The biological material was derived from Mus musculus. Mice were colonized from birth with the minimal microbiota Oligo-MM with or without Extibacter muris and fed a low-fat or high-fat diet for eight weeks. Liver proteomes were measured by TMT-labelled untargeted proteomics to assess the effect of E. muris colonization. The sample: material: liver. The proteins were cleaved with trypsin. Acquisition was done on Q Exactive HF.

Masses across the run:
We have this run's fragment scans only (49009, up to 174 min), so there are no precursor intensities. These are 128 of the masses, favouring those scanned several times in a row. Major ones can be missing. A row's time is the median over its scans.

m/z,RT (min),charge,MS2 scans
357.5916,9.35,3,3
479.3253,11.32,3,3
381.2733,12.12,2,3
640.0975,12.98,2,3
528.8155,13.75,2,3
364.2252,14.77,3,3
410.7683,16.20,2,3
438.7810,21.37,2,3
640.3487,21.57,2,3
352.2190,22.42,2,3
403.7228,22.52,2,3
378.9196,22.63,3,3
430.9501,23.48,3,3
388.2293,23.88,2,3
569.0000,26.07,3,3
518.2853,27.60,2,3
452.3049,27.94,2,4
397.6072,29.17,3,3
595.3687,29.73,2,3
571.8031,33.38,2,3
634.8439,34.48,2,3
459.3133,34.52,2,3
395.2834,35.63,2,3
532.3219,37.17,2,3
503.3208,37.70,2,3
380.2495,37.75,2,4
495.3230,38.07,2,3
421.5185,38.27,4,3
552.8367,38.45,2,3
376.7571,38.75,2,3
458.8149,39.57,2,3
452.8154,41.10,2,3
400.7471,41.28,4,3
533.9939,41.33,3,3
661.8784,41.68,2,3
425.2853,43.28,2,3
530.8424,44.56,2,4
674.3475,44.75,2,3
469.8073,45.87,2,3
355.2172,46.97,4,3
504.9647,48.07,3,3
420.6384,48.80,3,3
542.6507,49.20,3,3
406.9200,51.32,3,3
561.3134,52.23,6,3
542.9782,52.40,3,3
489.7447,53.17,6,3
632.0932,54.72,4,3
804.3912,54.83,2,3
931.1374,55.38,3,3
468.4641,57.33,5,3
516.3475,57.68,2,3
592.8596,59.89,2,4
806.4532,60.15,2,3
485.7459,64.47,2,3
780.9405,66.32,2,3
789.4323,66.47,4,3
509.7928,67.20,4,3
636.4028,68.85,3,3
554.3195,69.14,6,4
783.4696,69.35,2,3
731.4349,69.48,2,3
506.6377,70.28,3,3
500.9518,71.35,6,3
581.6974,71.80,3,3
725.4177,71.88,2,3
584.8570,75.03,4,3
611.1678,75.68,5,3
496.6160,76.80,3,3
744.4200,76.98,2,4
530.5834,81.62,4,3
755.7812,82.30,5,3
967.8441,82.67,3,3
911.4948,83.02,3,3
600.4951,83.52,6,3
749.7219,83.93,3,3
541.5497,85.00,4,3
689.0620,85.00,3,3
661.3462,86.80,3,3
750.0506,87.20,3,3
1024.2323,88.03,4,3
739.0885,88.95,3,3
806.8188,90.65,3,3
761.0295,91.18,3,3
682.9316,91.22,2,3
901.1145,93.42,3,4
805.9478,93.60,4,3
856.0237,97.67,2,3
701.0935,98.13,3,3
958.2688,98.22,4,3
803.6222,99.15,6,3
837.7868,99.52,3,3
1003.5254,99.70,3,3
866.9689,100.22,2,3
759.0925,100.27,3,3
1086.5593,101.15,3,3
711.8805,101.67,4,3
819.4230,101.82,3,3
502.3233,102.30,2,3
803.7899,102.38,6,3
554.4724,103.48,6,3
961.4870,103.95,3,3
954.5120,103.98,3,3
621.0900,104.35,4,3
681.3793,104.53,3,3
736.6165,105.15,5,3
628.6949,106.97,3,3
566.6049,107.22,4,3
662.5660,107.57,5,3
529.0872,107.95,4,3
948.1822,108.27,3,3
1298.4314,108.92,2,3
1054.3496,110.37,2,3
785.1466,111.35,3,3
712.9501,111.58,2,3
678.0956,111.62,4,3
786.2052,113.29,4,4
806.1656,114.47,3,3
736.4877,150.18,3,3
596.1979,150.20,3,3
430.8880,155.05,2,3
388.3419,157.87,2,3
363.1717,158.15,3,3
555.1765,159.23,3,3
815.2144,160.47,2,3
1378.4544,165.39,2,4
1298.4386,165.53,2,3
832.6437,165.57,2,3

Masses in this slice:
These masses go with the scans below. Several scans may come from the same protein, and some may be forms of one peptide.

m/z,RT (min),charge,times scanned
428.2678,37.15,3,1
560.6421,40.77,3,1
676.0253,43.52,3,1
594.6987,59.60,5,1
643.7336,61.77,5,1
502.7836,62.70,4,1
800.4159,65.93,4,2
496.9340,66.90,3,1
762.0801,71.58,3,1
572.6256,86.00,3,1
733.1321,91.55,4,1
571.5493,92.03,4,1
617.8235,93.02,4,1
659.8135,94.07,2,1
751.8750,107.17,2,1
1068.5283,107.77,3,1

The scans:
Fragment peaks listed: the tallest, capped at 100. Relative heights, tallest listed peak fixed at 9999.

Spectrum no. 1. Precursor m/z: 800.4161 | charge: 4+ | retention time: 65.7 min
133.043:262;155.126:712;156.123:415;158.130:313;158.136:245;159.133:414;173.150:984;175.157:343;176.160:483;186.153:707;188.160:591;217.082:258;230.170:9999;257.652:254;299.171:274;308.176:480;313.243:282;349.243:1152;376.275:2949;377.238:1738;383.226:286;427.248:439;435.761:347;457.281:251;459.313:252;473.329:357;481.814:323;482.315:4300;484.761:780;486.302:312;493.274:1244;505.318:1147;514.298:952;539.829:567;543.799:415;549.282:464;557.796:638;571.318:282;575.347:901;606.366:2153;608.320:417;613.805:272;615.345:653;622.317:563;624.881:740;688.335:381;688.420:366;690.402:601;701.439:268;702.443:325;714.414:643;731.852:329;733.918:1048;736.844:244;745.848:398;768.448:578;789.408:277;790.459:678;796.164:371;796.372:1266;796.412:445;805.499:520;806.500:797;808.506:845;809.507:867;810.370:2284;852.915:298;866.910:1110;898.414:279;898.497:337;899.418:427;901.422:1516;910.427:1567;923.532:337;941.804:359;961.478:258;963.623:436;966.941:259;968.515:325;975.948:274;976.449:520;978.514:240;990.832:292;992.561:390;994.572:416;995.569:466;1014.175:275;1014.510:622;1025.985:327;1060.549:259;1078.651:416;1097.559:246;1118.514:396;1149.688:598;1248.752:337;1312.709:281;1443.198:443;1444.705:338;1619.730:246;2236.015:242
What each peak is: y1 +K(tmt) (376.275); y2 +E (505.318); y3 +T (606.366); y4 +K(tmt) (963.623); y4++ (482.315); y5 +D (1078.651); y5++ (539.829); y6 +A (1149.688); y6++ (575.347); y7 +V (1248.752); y7++ (624.881); y8++ +M (690.402); y9++ +S (733.918); y10++ +L (790.459); y12++ +SE (898.497); y13++ +C(cam) (978.514); b1 +(tmt)-F (377.238); b2 +H (514.298); b2++ (257.652); b3 +T (615.345); b3++ (308.176); b4 +V (714.414); b5++ +R (435.761); b6++ +D (493.274); b7++ +E (557.796); b8++ +E (622.317); b10++ +C(cam)S (745.848); b11 +E (1619.730); b11++ (810.370); b12++ +L (866.910); b13++ +S (910.427); b14++ +M (975.948); b17 +VAD (2236.015); b17++ (1118.514); b3-H2O++ (299.171); b5-NH3++ (427.248); b6-NH3 (968.515); b6-NH3++ (484.761); b7-NH3 (1097.559); b7-NH3++ (549.282); b8-NH3++ (613.805); b10-H2O++ (736.844); b13-H2O++ (901.422); b14-H2O++ (966.941); a1 (349.243); a2 (486.302); p-NH3++++ (796.164); int. SE (217.082); int. K(tmt)T (459.313); immonium C(cam) (133.043); intact tag (230.170); p-NH3++++ M+1 (796.412); b14++ M+1 (976.449)
Ranked matches:
1. (tmt)-FHTVRDEEC(cam)SELSMVADK(tmt)TEK(tmt), 99%
Protein: Major urinary protein 11 (Mup11, P04938) (or a close relative)

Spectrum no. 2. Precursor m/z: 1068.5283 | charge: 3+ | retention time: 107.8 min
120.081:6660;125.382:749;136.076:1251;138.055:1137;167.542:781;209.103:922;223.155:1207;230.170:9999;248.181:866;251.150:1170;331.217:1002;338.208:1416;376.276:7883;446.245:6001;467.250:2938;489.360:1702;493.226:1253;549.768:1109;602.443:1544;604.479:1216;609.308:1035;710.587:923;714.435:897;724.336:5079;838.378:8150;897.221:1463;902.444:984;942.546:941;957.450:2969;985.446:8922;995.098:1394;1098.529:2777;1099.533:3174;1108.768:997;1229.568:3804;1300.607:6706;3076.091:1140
What each peak is: b1 +(tmt)-T (331.217); b2 +D (446.245); b3 +Y (609.308); b4 +D (724.336); b5 +N (838.378); b6 +F (985.446); b7 +L (1098.529); b8 +M (1229.568); b9 +A (1300.607); a6 (957.450); int. AH (209.103); int. HL-CO (223.155); int. HL (251.150); int. INEK(tmt) (714.435); immonium F (120.081); immonium Y (136.076); intact tag (230.170); b7 M+1 (1099.533)
Ranked matches:
1. (tmt)-TDYDNFLMAHLINEK(tmt)DGETFQLM, 90%
Protein: Major urinary protein 11 (Mup11, P04938) (or a close relative)

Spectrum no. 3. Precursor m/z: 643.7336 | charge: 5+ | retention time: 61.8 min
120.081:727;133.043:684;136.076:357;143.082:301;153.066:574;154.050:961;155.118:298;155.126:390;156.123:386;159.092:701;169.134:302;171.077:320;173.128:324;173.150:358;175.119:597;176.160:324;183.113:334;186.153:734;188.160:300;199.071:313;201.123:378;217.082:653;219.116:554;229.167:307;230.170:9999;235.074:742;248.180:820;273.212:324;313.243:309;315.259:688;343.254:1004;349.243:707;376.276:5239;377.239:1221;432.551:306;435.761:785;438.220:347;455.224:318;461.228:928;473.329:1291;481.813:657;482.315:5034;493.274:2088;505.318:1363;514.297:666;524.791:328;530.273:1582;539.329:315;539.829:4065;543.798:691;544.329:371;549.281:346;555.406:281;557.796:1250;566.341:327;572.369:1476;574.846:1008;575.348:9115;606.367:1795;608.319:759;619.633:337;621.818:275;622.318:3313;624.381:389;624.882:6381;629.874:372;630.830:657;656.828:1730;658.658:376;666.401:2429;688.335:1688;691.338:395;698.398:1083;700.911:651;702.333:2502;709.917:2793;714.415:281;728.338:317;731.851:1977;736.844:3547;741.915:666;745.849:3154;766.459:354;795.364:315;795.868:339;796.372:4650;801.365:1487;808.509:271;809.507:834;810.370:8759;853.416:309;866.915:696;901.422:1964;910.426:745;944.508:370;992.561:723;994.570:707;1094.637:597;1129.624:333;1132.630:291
Compared with scan 1, the neutral mass is about 16.00 Da heavier. Recurring here: that scan's b13++, y1, y2, y3, y4++, y5++, y6++ and y7++. Shifted by that mass, divided by the ion's charge: scan 1's y8++ to 698.398, y9++ to 741.915.
What each peak is: y1 +K(tmt) (376.276); y2 +E (505.318); y3 +T (606.367); y4++ +K(tmt) (482.315); y5++ +D (539.829); y6++ +A (575.348); y7++ +V (624.882); y8++ +M(ox) (698.398); y9++ +S (741.915); b1 +(tmt)-F (377.239); b2 +H (514.297); b4 +TV (714.415); b5++ +R (435.761); b6++ +D (493.274); b7++ +E (557.796); b8++ +E (622.318); b9++ +C(cam) (702.333); b10++ +S (745.849); b11++ +E (810.370); b12++ +L (866.915); b13++ +S (910.426); y6-H2O++ (566.341); y8-CH4SO++ (666.401); y9-CH4SO++ (709.917); b7-NH3++ (549.281); b10-H2O++ (736.844); b11-H2O++ (801.365); b13-H2O++ (901.422); a1 (349.243); int. TV-CO (173.128); int. TV-H2O (183.113); int. SE-H2O (199.071); int. TV (201.123); int. SE (217.082); int. SM(ox) (235.074); int. ADK(tmt) (544.329); immonium F (120.081); immonium C(cam) (133.043); intact tag (230.170)
Ranked matches:
1. (tmt)-FHTVRDEEC(cam)SELSM(ox)VADK(tmt)TEK(tmt), 99%
Protein: Major urinary protein 11 (Mup11, P04938) (or a close relative)

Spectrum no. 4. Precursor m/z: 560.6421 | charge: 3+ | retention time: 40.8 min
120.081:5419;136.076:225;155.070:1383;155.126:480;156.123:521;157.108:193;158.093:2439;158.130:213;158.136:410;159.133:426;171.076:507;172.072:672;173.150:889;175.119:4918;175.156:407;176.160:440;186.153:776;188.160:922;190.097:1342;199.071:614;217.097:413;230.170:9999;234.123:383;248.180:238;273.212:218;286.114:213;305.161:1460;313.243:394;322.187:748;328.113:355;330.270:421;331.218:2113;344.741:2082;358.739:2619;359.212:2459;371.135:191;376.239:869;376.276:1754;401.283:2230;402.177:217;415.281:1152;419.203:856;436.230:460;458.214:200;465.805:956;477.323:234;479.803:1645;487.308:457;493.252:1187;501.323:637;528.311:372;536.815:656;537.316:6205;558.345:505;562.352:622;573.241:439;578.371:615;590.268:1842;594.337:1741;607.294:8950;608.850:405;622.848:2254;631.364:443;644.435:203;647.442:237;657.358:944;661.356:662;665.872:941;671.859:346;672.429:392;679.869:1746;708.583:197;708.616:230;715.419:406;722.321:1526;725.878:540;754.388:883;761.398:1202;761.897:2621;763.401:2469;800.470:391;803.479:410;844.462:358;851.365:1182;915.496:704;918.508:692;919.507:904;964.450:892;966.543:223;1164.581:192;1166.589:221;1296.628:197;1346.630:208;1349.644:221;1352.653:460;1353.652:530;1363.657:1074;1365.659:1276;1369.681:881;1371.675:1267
What each peak is: y1 +R (175.119); y2 +F (322.187); y3 +N (436.230); y4 +G (493.252); y5 +N (607.294); y6 +D (722.321); y7 +E (851.365); y8 +I (964.450); y9++ +K(tmt) (661.356); b1 +(tmt)-E (359.212); b2++ +K(tmt) (358.739); b3++ +I (415.281); b4++ +E (479.803); b5++ +D (537.316); b6++ +N (594.337); b7++ +G (622.848); b8++ +N (679.869); y1-H2O (157.108); y1-NH3 (158.093); y2-NH3 (305.161); y3-NH3 (419.203); y5-NH3 (590.268); b5-H2O++ (528.311); a1 (331.218); int. NG (172.072); int. NGN (286.114); int. K(tmt)IED (715.419); immonium F (120.081); intact tag (230.170)
Ranked matches:
1. (tmt)-EK(tmt)IEDNGNFR, 99%
Protein: Major urinary protein 11 (Mup11, P04938) (or a close relative)

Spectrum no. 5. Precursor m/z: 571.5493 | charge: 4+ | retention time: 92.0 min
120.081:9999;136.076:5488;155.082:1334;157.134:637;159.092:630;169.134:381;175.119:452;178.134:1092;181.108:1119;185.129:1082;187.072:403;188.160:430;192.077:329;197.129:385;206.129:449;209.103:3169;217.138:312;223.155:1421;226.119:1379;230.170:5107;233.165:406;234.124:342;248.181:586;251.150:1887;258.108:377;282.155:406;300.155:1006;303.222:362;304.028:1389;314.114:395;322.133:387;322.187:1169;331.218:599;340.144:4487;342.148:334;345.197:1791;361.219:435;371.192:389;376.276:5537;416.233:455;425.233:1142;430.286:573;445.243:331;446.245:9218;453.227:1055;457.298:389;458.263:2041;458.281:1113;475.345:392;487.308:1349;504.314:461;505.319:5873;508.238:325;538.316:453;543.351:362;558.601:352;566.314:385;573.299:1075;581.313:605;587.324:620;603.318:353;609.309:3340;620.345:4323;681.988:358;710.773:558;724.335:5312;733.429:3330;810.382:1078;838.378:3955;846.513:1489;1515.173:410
Compared with scan 2, the neutral mass is about 920.39 Da lighter. Shared peaks include that scan's b1, b2, b3, b4 and b5.
What each peak is: y1 +K(tmt) (376.276); y2 +E (505.319); y3 +N(deam) (620.345); y4 +I (733.429); y5 +L (846.513); b1 +(tmt)-T (331.218); b2 +D (446.245); b3 +Y (609.309); b4 +D (724.335); b5 +N (838.378); y2-H2O (487.308); y3-NH3 (603.318); a1 (303.222); a3 (581.313); a5 (810.382); int. AH-CO (181.108); int. AH (209.103); int. HL-CO (223.155); int. HL (251.150); int. AHL (322.187); int. MAH (340.144); int. LMAH (453.227); immonium F (120.081); immonium Y (136.076); intact tag (230.170)
Ranked matches:
1. (tmt)-TDYDNFLMAHLIN(deam)EK(tmt), 99%
Protein: Major urinary protein 11 (Mup11, P04938) (or a close relative)

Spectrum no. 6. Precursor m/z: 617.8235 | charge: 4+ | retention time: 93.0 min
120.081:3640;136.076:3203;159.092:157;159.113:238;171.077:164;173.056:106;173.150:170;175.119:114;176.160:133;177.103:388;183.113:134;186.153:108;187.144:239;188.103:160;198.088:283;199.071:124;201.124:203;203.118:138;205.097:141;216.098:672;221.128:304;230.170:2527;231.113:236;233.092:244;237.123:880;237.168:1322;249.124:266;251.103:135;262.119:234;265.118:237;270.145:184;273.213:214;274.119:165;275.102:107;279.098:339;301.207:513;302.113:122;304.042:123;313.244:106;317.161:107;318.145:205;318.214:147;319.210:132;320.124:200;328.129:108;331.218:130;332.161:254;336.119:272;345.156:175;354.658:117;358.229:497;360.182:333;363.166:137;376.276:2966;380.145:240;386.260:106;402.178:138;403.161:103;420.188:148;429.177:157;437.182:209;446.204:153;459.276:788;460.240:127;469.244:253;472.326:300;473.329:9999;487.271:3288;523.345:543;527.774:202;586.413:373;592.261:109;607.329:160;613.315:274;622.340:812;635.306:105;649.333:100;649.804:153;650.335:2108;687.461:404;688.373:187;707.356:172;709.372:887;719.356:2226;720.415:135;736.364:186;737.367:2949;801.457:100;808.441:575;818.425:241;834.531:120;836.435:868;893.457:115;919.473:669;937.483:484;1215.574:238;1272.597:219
What each peak is: y1 +K(tmt) (376.276); y2 +P (473.329); y2++ (237.168); y3 +I (586.413); y4 +T (687.461); y5 +F (834.531); b1 +(tmt)-A (301.207); b2 +G (358.229); b3 +E (487.271); b4 +Y (650.335); b5 +S (737.367); b6 +V (836.435); b7 +T (937.483); b9 +YD (1215.574); b10 +G (1272.597); b5-H2O (719.356); b6-H2O (818.425); b7-H2O (919.473); a1 (273.213); a3 (459.276); a4 (622.340); a5 (709.372); a6 (808.441); int. DG (173.056); int. GF-CO (177.103); int. VT-H2O (183.113); int. NT-CO (188.103); int. NT-H2O (198.088); int. VT (201.124); int. GF (205.097); int. NT (216.098); int. TF-CO (221.128); int. TF-H2O (231.113); int. YS-H2O (233.092); int. TY-CO (237.123); int. TF (249.124); int. YS (251.103); int. FN (262.119); int. TY (265.118); int. YD (279.098); int. DGF (320.124); int. YDG (336.119); int. FNT-H2O (345.156); int. FNT (363.166); int. EYS (380.145); int. GFNT (420.188); immonium F (120.081); immonium Y (136.076); intact tag (230.170)
Ranked matches:
1. (tmt)-AGEYSVTYDGFNTFTIPK(tmt), 99%
Protein: Major urinary protein 11 (Mup11, P04938) (or a close relative)

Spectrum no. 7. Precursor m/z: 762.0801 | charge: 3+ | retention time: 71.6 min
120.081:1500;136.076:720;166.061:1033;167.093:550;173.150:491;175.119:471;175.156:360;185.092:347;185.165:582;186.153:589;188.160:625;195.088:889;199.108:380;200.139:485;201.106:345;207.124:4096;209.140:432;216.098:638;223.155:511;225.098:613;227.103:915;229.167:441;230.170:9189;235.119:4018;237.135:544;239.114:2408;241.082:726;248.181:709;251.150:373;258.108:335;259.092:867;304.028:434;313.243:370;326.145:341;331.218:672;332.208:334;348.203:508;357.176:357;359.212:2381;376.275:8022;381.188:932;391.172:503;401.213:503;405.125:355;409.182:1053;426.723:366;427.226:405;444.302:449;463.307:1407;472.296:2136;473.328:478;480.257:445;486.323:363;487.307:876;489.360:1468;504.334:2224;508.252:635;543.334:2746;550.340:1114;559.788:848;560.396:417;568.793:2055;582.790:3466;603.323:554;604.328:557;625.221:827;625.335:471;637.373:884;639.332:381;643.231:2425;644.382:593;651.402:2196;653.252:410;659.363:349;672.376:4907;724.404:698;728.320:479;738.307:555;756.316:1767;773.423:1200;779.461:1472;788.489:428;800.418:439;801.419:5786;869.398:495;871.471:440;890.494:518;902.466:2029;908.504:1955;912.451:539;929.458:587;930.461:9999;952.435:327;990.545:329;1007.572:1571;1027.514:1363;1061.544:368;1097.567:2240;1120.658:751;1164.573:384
What each peak is: y1 +K(tmt) (376.275); y2 +Q (504.334); y3 +F (651.402); y4 +Q (779.461); y5 +E (908.504); y6 +V (1007.572); y7 +L (1120.658); b1 +(tmt)-E (359.212); b2 +L (472.296); b3 +A (543.334); b4 +E (672.376); b5 +E (801.419); b6 +E (930.461); b7 +P (1027.514); b8 +H (1164.573); b8++ (582.790); b9++ +L (639.332); y2-H2O (486.323); y2-NH3 (487.307); y5-H2O (890.494); y6-NH3 (990.545); b6-H2O (912.451); a1 (331.218); a2 (444.302); a4 (644.382); a5 (773.423); a6 (902.466); int. EP-CO (199.108); int. PH-CO (207.124); int. HL-CO (223.155); int. EP (227.103); int. PH (235.119); int. EE-H2O (241.082); int. HL (251.150); int. EQ (258.108); int. EE (259.092); int. PHL (348.203); int. VEQ (357.176); immonium F (120.081); intact tag (230.170)
Ranked matches:
1. (tmt)-ELAEEEPHLVEQFQK(tmt), 99%
Protein: Peroxisomal biogenesis factor 19 (Pex19, Q8VCI5)

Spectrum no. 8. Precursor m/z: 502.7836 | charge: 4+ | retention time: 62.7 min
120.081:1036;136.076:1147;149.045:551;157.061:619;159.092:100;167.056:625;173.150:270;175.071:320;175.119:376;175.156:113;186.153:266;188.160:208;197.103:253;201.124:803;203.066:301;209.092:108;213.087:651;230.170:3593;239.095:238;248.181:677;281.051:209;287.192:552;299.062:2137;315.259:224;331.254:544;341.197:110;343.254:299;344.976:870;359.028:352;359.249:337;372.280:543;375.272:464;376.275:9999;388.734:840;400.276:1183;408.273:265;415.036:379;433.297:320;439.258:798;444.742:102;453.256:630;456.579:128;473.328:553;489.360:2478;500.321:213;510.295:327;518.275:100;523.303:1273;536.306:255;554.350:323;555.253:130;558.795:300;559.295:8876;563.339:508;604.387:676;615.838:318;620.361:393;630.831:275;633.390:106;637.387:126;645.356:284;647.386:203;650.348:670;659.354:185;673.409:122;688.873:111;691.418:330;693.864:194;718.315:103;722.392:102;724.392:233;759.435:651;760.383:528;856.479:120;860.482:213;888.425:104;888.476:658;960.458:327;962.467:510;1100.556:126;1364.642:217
What each peak is: y1 +K(tmt) (376.275); y2 +I (489.360); y3 +D (604.387); y4 +S (691.418); b1 +(tmt)-G (287.192); b2 +L (400.276); b3 +Y (563.339); b4 +G (620.361); b5++ +R (388.734); b6++ +E (453.256); b8++ +PD (559.295); b9++ +L (615.838); b10++ +S (659.354); b12++ +SD (760.383); y1-NH3 (359.249); y4-H2O (673.409); b5-NH3 (759.435); b6-NH3 (888.476); b6-NH3++ (444.742); b8-NH3 (1100.556); b10-H2O++ (650.348); b11-H2O++ (693.864); a2 (372.280); int. SS-H2O (157.061); int. SS (175.071); int. LS (201.124); int. SD (203.066); int. PD (213.087); immonium Y (136.076); intact tag (230.170)
Ranked matches:
1. (tmt)-GLYGREPDLSSDIK(tmt), 99%
Protein: Major urinary protein 11 (Mup11, P04938) (or a close relative)

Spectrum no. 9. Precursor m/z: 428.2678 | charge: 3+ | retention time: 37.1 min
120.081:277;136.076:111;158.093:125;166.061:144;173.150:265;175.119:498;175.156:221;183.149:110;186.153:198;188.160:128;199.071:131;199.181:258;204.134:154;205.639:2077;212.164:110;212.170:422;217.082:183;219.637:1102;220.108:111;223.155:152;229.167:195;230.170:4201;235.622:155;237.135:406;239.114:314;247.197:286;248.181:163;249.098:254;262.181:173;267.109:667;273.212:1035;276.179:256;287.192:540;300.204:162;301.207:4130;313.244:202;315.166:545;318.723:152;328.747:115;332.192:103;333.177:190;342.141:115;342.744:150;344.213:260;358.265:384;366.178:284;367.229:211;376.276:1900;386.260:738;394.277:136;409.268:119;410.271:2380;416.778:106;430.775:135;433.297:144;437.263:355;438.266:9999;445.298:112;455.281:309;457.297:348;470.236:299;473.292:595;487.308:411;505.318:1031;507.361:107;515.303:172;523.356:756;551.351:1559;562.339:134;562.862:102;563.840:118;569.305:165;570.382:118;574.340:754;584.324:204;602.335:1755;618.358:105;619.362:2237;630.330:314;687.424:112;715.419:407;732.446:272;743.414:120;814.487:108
What each peak is: y1 +K(tmt) (376.276); y2 +E (505.318); y3 +N (619.362); y4 +I (732.446); b1 +(tmt)-A (301.207); b2 +H (438.266); b2++ (219.637); b3 +L (551.351); b3++ (276.179); y1-H2O (358.265); y2-H2O (487.308); y3-NH3 (602.335); y4-NH3 (715.419); a1 (273.212); a2 (410.271); a3 (523.356); intact tag (230.170)
Ranked matches:
1. (tmt)-AHLINEK(tmt), 98%
Protein: Major urinary protein 11 (Mup11, P04938) (or a close relative)

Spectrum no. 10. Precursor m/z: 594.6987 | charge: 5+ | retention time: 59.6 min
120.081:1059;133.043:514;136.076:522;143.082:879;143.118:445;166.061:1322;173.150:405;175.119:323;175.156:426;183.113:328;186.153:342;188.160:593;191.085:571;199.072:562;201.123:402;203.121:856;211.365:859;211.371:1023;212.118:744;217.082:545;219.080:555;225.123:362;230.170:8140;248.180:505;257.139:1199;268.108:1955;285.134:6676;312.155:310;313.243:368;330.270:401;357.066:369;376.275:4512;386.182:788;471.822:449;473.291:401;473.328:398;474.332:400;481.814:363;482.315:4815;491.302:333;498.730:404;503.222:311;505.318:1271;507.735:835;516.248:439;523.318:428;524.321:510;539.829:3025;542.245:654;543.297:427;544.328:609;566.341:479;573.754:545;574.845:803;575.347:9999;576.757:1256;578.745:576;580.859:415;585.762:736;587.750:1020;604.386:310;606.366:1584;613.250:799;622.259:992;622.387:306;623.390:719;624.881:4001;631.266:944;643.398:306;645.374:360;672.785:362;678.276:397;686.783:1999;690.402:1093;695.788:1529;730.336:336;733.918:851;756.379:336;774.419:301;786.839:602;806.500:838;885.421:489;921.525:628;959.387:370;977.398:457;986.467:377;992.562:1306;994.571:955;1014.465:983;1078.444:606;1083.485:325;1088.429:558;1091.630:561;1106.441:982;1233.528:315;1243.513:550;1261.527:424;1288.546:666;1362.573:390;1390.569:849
Relative to scan 1, this peptide measures about 229.18 Da lighter. Recurring here: that scan's y2, y3, y4++, y5++, y6++, y7++, y8++ and y9++. Shifted by that mass, divided by the ion's charge: that scan's b8++ to 507.735, b10++ to 631.266, b11 to 1390.569, b11++ to 695.788.
What each peak is: y1 +K(tmt) (376.275); y2 +E (505.318); y3 +T (606.366); y4++ +K(tmt) (482.315); y5++ +D (539.829); y6++ +A (575.347); y7++ +V (624.881); y8++ +M (690.402); y9++ +S (733.918); b2 +FH (285.134); b3 +T (386.182); b6 +VRD (756.379); b7 +E (885.421); b8 +E (1014.465); b8++ (507.735); b9++ +C(cam) (587.750); b10 +S (1261.527); b10++ (631.266); b11 +E (1390.569); b11++ (695.788); y6-H2O++ (566.341); b8-H2O++ (498.730); b9-H2O++ (578.745); b10-H2O (1243.513); b10-H2O++ (622.259); b11-H2O++ (686.783); b13-H2O++ (786.839); a2 (257.139); a8 (986.467); a10 (1233.528); a11 (1362.573); int. TV-H2O (183.113); int. SM-CO (191.085); int. SE-H2O (199.072); int. TV (201.123); int. SE (217.082); int. SM (219.080); int. DK(tmt) (473.291); int. ADK(tmt) (544.328); int. VADK(tmt) (643.398); int. ADK(tmt)T (645.374); immonium F (120.081); immonium C(cam) (133.043); intact tag (230.170)
Ranked matches:
1. FHTVRDEEC(cam)SELSMVADK(tmt)TEK(tmt), 99%
Protein: Major urinary protein 11 (Mup11, P04938) (or a close relative)

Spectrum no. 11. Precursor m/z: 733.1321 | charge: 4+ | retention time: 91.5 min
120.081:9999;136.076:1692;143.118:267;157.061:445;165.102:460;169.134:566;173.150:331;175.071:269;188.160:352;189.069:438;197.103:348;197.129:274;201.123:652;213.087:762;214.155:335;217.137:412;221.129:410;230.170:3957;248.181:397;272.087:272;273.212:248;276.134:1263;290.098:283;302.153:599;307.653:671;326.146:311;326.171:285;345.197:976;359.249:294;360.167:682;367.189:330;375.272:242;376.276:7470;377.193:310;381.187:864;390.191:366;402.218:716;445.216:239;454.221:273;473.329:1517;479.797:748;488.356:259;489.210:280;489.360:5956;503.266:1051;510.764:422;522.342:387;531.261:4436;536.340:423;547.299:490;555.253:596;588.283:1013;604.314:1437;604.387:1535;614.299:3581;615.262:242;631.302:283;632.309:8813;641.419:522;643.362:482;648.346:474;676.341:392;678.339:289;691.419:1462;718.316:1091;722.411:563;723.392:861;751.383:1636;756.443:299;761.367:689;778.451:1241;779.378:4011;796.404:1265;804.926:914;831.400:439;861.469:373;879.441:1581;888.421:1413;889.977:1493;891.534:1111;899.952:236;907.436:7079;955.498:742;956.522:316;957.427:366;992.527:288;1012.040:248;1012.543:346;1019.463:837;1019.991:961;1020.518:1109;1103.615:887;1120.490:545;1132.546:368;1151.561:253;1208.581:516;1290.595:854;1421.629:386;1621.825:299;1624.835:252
Relative to scan 8, the neutral mass is about 921.39 Da heavier. Shared peaks include that scan's y1, y2, y3 and y4. Moved by the same mass, divided by the ion's charge: scan 8's b1 to 1208.581 (b9 here), b8++ to 1019.991 (b16++ here).
What each peak is: y1 +K(tmt) (376.276); y2 +I (489.360); y3 +D (604.387); y4 +S (691.419); y5 +S (778.451); y6 +L (891.534); y8 +PD (1103.615); y11++ +GRE (723.392); y12++ +Y (804.926); y13++ +L (861.469); y14++ +G (889.977); y15++ +M (955.498); y16++ +L (1012.040); b1 +(tmt)-D (345.197); b2 +G (402.218); b3 +E (531.261); b4 +T (632.309); b5 +F (779.378); b6 +Q (907.436); b7 +L (1020.518); b8 +M (1151.561); b9 +G (1208.581); b16++ (1019.991); y1-NH3 (359.249); b4-H2O (614.299); b5-H2O (761.367); a3 (503.266); a4 (604.314); a5 (751.383); a6 (879.441); a7 (992.527); int. SS-H2O (157.061); int. SS (175.071); int. MG (189.069); int. LS (201.123); int. PD (213.087); int. SSD-H2O (272.087); int. FQ (276.134); int. SSD (290.098); int. LMG (302.153); int. PDL (326.171); int. YGR (377.193); int. PDLSSD (615.262); immonium F (120.081); immonium Y (136.076); intact tag (230.170); y16++ M+1 (1012.543)
Ranked matches:
1. (tmt)-DGETFQLMGLYGREPDLSSDIK(tmt), 99%
Protein: Major urinary protein 11 (Mup11, P04938) (or a close relative)

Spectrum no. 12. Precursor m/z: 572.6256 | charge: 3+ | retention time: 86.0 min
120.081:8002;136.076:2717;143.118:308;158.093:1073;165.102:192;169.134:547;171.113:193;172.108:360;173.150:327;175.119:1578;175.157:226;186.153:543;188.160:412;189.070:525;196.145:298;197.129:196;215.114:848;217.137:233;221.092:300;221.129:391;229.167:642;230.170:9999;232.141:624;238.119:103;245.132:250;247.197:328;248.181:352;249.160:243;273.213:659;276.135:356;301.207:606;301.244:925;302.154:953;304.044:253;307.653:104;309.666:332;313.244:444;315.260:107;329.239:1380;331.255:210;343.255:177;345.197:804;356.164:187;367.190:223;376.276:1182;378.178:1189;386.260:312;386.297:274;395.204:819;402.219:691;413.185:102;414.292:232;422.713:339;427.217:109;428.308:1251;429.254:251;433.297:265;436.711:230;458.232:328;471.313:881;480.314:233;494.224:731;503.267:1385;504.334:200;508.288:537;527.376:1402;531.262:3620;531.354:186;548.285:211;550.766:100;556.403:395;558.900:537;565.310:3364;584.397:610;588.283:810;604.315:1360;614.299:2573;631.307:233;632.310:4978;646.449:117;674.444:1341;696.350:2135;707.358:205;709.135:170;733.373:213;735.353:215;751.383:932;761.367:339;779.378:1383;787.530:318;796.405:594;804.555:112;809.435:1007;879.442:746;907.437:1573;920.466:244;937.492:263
Compared with scan 11, this peptide measures about 1213.64 Da lighter. Shared peaks include that scan's b1, b2, b3, b4, b5 and b6.
What each peak is: y1 +R (175.119); y2 +G (232.141); y3 +Y (395.204); y4 +L (508.288); y5 +G (565.310); y6 +M (696.350); y7 +L (809.435); y8 +Q (937.492); b1 +(tmt)-D (345.197); b2 +G (402.219); b3 +E (531.262); b4 +T (632.310); b5 +F (779.378); b6 +Q (907.437); y1-NH3 (158.093); y2-NH3 (215.114); y3-NH3 (378.178); y5-NH3 (548.285); y8-NH3 (920.466); b4-H2O (614.299); b5-H2O (761.367); a3 (503.267); a4 (604.315); a5 (751.383); a6 (879.442); int. GL-CO (143.118); int. GL (171.113); int. MG (189.070); int. LM-CO (217.137); int. YG (221.092); int. LM (245.132); int. FQ (276.135); int. LMG (302.154); immonium F (120.081); immonium Y (136.076); intact tag (230.170)
Ranked matches:
1. (tmt)-DGETFQLMGLYGR, 99%
Protein: Major urinary protein 11 (Mup11, P04938) (or a close relative)

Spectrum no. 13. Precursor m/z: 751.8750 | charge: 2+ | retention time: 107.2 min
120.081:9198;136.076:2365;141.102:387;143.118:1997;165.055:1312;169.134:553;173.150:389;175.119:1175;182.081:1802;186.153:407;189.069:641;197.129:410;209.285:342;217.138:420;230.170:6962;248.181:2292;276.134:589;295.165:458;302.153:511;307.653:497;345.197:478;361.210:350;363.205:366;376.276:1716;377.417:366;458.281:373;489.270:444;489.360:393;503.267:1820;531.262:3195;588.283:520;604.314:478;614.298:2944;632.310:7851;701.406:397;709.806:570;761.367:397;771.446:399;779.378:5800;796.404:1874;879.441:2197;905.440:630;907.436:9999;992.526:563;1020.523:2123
Compared with scan 12, the neutral mass is about 213.12 Da lighter. The peaks in common include scan 12's b1, b3, b4, b5 and b6. Shifted by that mass: that scan's y3 to 182.081 (y1 here), y4 to 295.165 (y2 here).
What each peak is: y1 +Y (182.081); y2 +L (295.165); b1 +(tmt)-D (345.197); b3 +GE (531.262); b4 +T (632.310); b5 +F (779.378); b6 +Q (907.436); b7 +L (1020.523); b4-H2O (614.298); b5-H2O (761.367); a3 (503.267); a4 (604.314); a6 (879.441); a7 (992.526); int. MG (189.069); int. FQ (276.134); int. LMG (302.153); immonium F (120.081); immonium Y (136.076); intact tag (230.170)
Ranked matches:
1. (tmt)-DGETFQLMGLY, 99%
Protein: Major urinary protein 11 (Mup11, P04938) (or a close relative)

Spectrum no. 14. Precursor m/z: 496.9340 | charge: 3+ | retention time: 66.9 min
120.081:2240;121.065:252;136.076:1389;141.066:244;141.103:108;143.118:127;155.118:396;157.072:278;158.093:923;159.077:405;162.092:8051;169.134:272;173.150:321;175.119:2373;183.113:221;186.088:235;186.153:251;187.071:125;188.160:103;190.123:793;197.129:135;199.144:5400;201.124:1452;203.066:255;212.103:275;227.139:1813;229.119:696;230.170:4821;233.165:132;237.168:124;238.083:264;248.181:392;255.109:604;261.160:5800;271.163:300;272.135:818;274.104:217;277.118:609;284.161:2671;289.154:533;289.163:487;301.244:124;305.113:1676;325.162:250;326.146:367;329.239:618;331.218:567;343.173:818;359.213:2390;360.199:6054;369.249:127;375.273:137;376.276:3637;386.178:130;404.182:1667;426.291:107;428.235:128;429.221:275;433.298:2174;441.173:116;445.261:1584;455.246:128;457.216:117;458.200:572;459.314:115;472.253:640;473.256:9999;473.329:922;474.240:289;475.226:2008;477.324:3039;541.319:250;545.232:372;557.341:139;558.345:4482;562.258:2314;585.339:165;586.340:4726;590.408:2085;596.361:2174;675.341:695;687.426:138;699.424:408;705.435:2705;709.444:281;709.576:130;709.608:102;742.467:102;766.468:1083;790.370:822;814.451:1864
What each peak is: y1 +R (175.119); y2 +N (289.163); y3 +A (360.199); y4 +N(deam) (475.226); y5 +S (562.258); y6 +L (675.341); y7 +D (790.370); b1 +(tmt)-E (359.213); b2 +N (473.256); b3 +I (586.340); b4 +I (699.424); b5 +D (814.451); y1-NH3 (158.093); y2-NH3 (272.135); y3-NH3 (343.173); y4-H2O (457.216); y4-NH3 (458.200); y5-NH3 (545.232); b2-H2O (455.246); a1 (331.218); a2 (445.261); a3 (558.345); int. SN(deam)A (274.104); intact tag (230.170)
Ranked matches:
1. (tmt)-ENIIDLSN(deam)ANR, 99%
Protein: Major urinary protein 11 (Mup11, P04938) (or a close relative)

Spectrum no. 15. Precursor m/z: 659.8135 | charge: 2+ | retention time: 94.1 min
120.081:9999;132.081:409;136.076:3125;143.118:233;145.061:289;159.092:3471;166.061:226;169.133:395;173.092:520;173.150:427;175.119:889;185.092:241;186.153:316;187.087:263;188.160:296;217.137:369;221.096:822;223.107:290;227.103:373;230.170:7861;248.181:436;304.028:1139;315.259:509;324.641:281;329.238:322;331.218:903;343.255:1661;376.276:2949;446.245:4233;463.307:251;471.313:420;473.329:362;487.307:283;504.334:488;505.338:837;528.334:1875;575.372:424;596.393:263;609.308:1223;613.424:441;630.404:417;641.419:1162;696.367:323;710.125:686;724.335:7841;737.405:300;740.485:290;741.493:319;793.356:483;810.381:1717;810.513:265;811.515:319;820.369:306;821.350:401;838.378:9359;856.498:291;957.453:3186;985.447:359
Against scan 2, this peptide measures about 1884.95 Da lighter. Recurring here: scan 2's b1, b2, b3, b4, b5 and b6.
What each peak is: y2 +MA (221.096); b1 +(tmt)-T (331.218); b2 +D (446.245); b3 +Y (609.308); b4 +D (724.335); b5 +N (838.378); b6 +F (985.447); b5-H2O (820.369); b5-NH3 (821.350); a5 (810.381); a6 (957.453); immonium F (120.081); immonium Y (136.076); intact tag (230.170)
Ranked matches:
1. (tmt)-TDYDNFLMA, 99%
Protein: Major urinary protein 11 (Mup11, P04938) (or a close relative)

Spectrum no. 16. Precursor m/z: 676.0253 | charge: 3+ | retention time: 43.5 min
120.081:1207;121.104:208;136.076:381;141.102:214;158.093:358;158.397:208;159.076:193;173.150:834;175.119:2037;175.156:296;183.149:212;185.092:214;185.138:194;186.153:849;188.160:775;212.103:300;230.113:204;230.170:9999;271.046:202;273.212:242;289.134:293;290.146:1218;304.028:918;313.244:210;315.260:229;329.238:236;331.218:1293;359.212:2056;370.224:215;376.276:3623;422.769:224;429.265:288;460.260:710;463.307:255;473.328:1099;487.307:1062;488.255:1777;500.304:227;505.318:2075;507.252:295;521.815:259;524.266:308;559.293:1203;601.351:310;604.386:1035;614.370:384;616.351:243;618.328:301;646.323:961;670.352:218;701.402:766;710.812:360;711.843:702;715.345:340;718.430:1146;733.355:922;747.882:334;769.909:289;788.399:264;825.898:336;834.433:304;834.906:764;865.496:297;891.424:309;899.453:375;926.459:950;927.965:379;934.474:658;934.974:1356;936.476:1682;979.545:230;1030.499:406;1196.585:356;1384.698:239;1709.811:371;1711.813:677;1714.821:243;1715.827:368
What each peak is: y1 +K(tmt) (376.276); y2 +E (505.318); y3 +V (604.386); y4 +N (718.430); y5 +F (865.496); y6 +N (979.545); y12++ (769.909); y13++ +E (834.433); b1 +(tmt)-E (359.212); b2 +E (488.255); b3 +A (559.293); b4 +S (646.323); b5 +S (733.355); b7 +TG (891.424); b8++ +R (524.266); b11++ +NFN (711.843); b13++ +VE (825.898); y2-H2O (487.307); y4-NH3 (701.402); b5-H2O (715.345); b8-NH3 (1030.499); a1 (331.218); a2 (460.260); a4 (618.328); p-NH3+++ (670.352); int. AS (159.076); immonium F (120.081); intact tag (230.170)
Ranked matches:
1. (tmt)-EEASSTGRNFNVEK(tmt), 99%
Protein: Major urinary protein 11 (Mup11, P04938) (or a close relative)

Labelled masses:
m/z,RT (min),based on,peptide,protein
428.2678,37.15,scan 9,(tmt)-AHLINEK(tmt),Mup11 (or a close relative)
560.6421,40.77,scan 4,(tmt)-EK(tmt)IEDNGNFR,Mup11 (or a close relative)
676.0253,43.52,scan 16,(tmt)-EEASSTGRNFNVEK(tmt),Mup11 (or a close relative)
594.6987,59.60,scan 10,FHTVRDEEC(cam)SELSMVADK(tmt)TEK(tmt),Mup11 (or a close relative)
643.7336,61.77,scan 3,(tmt)-FHTVRDEEC(cam)SELSM(ox)VADK(tmt)TEK(tmt),Mup11 (or a close relative)
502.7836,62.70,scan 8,(tmt)-GLYGREPDLSSDIK(tmt),Mup11 (or a close relative)
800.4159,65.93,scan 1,(tmt)-FHTVRDEEC(cam)SELSMVADK(tmt)TEK(tmt),Mup11 (or a close relative)
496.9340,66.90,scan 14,(tmt)-ENIIDLSN(deam)ANR,Mup11 (or a close relative)
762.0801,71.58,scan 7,(tmt)-ELAEEEPHLVEQFQK(tmt),Pex19
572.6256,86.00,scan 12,(tmt)-DGETFQLMGLYGR,Mup11 (or a close relative)
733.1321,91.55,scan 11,(tmt)-DGETFQLMGLYGREPDLSSDIK(tmt),Mup11 (or a close relative)
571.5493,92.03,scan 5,(tmt)-TDYDNFLMAHLIN(deam)EK(tmt),Mup11 (or a close relative)
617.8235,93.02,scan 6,(tmt)-AGEYSVTYDGFNTFTIPK(tmt),Mup11 (or a close relative)
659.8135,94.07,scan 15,(tmt)-TDYDNFLMA,Mup11 (or a close relative)
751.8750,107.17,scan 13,(tmt)-DGETFQLMGLY,Mup11 (or a close relative)
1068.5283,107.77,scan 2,(tmt)-TDYDNFLMAHLINEK(tmt)DGETFQLM,Mup11 (or a close relative)

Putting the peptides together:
- Scans 1, 2, 3, 4, 5, 6, 8, 9, 10, 11, 12, 13, 14, 15 and 16: 13 peptides of Major urinary protein 11 (Mup11, P04938). These scans cover residues 20-33, 49-58, 75-150 and 165-175 of its 181 residues. Each could also come from a close relative.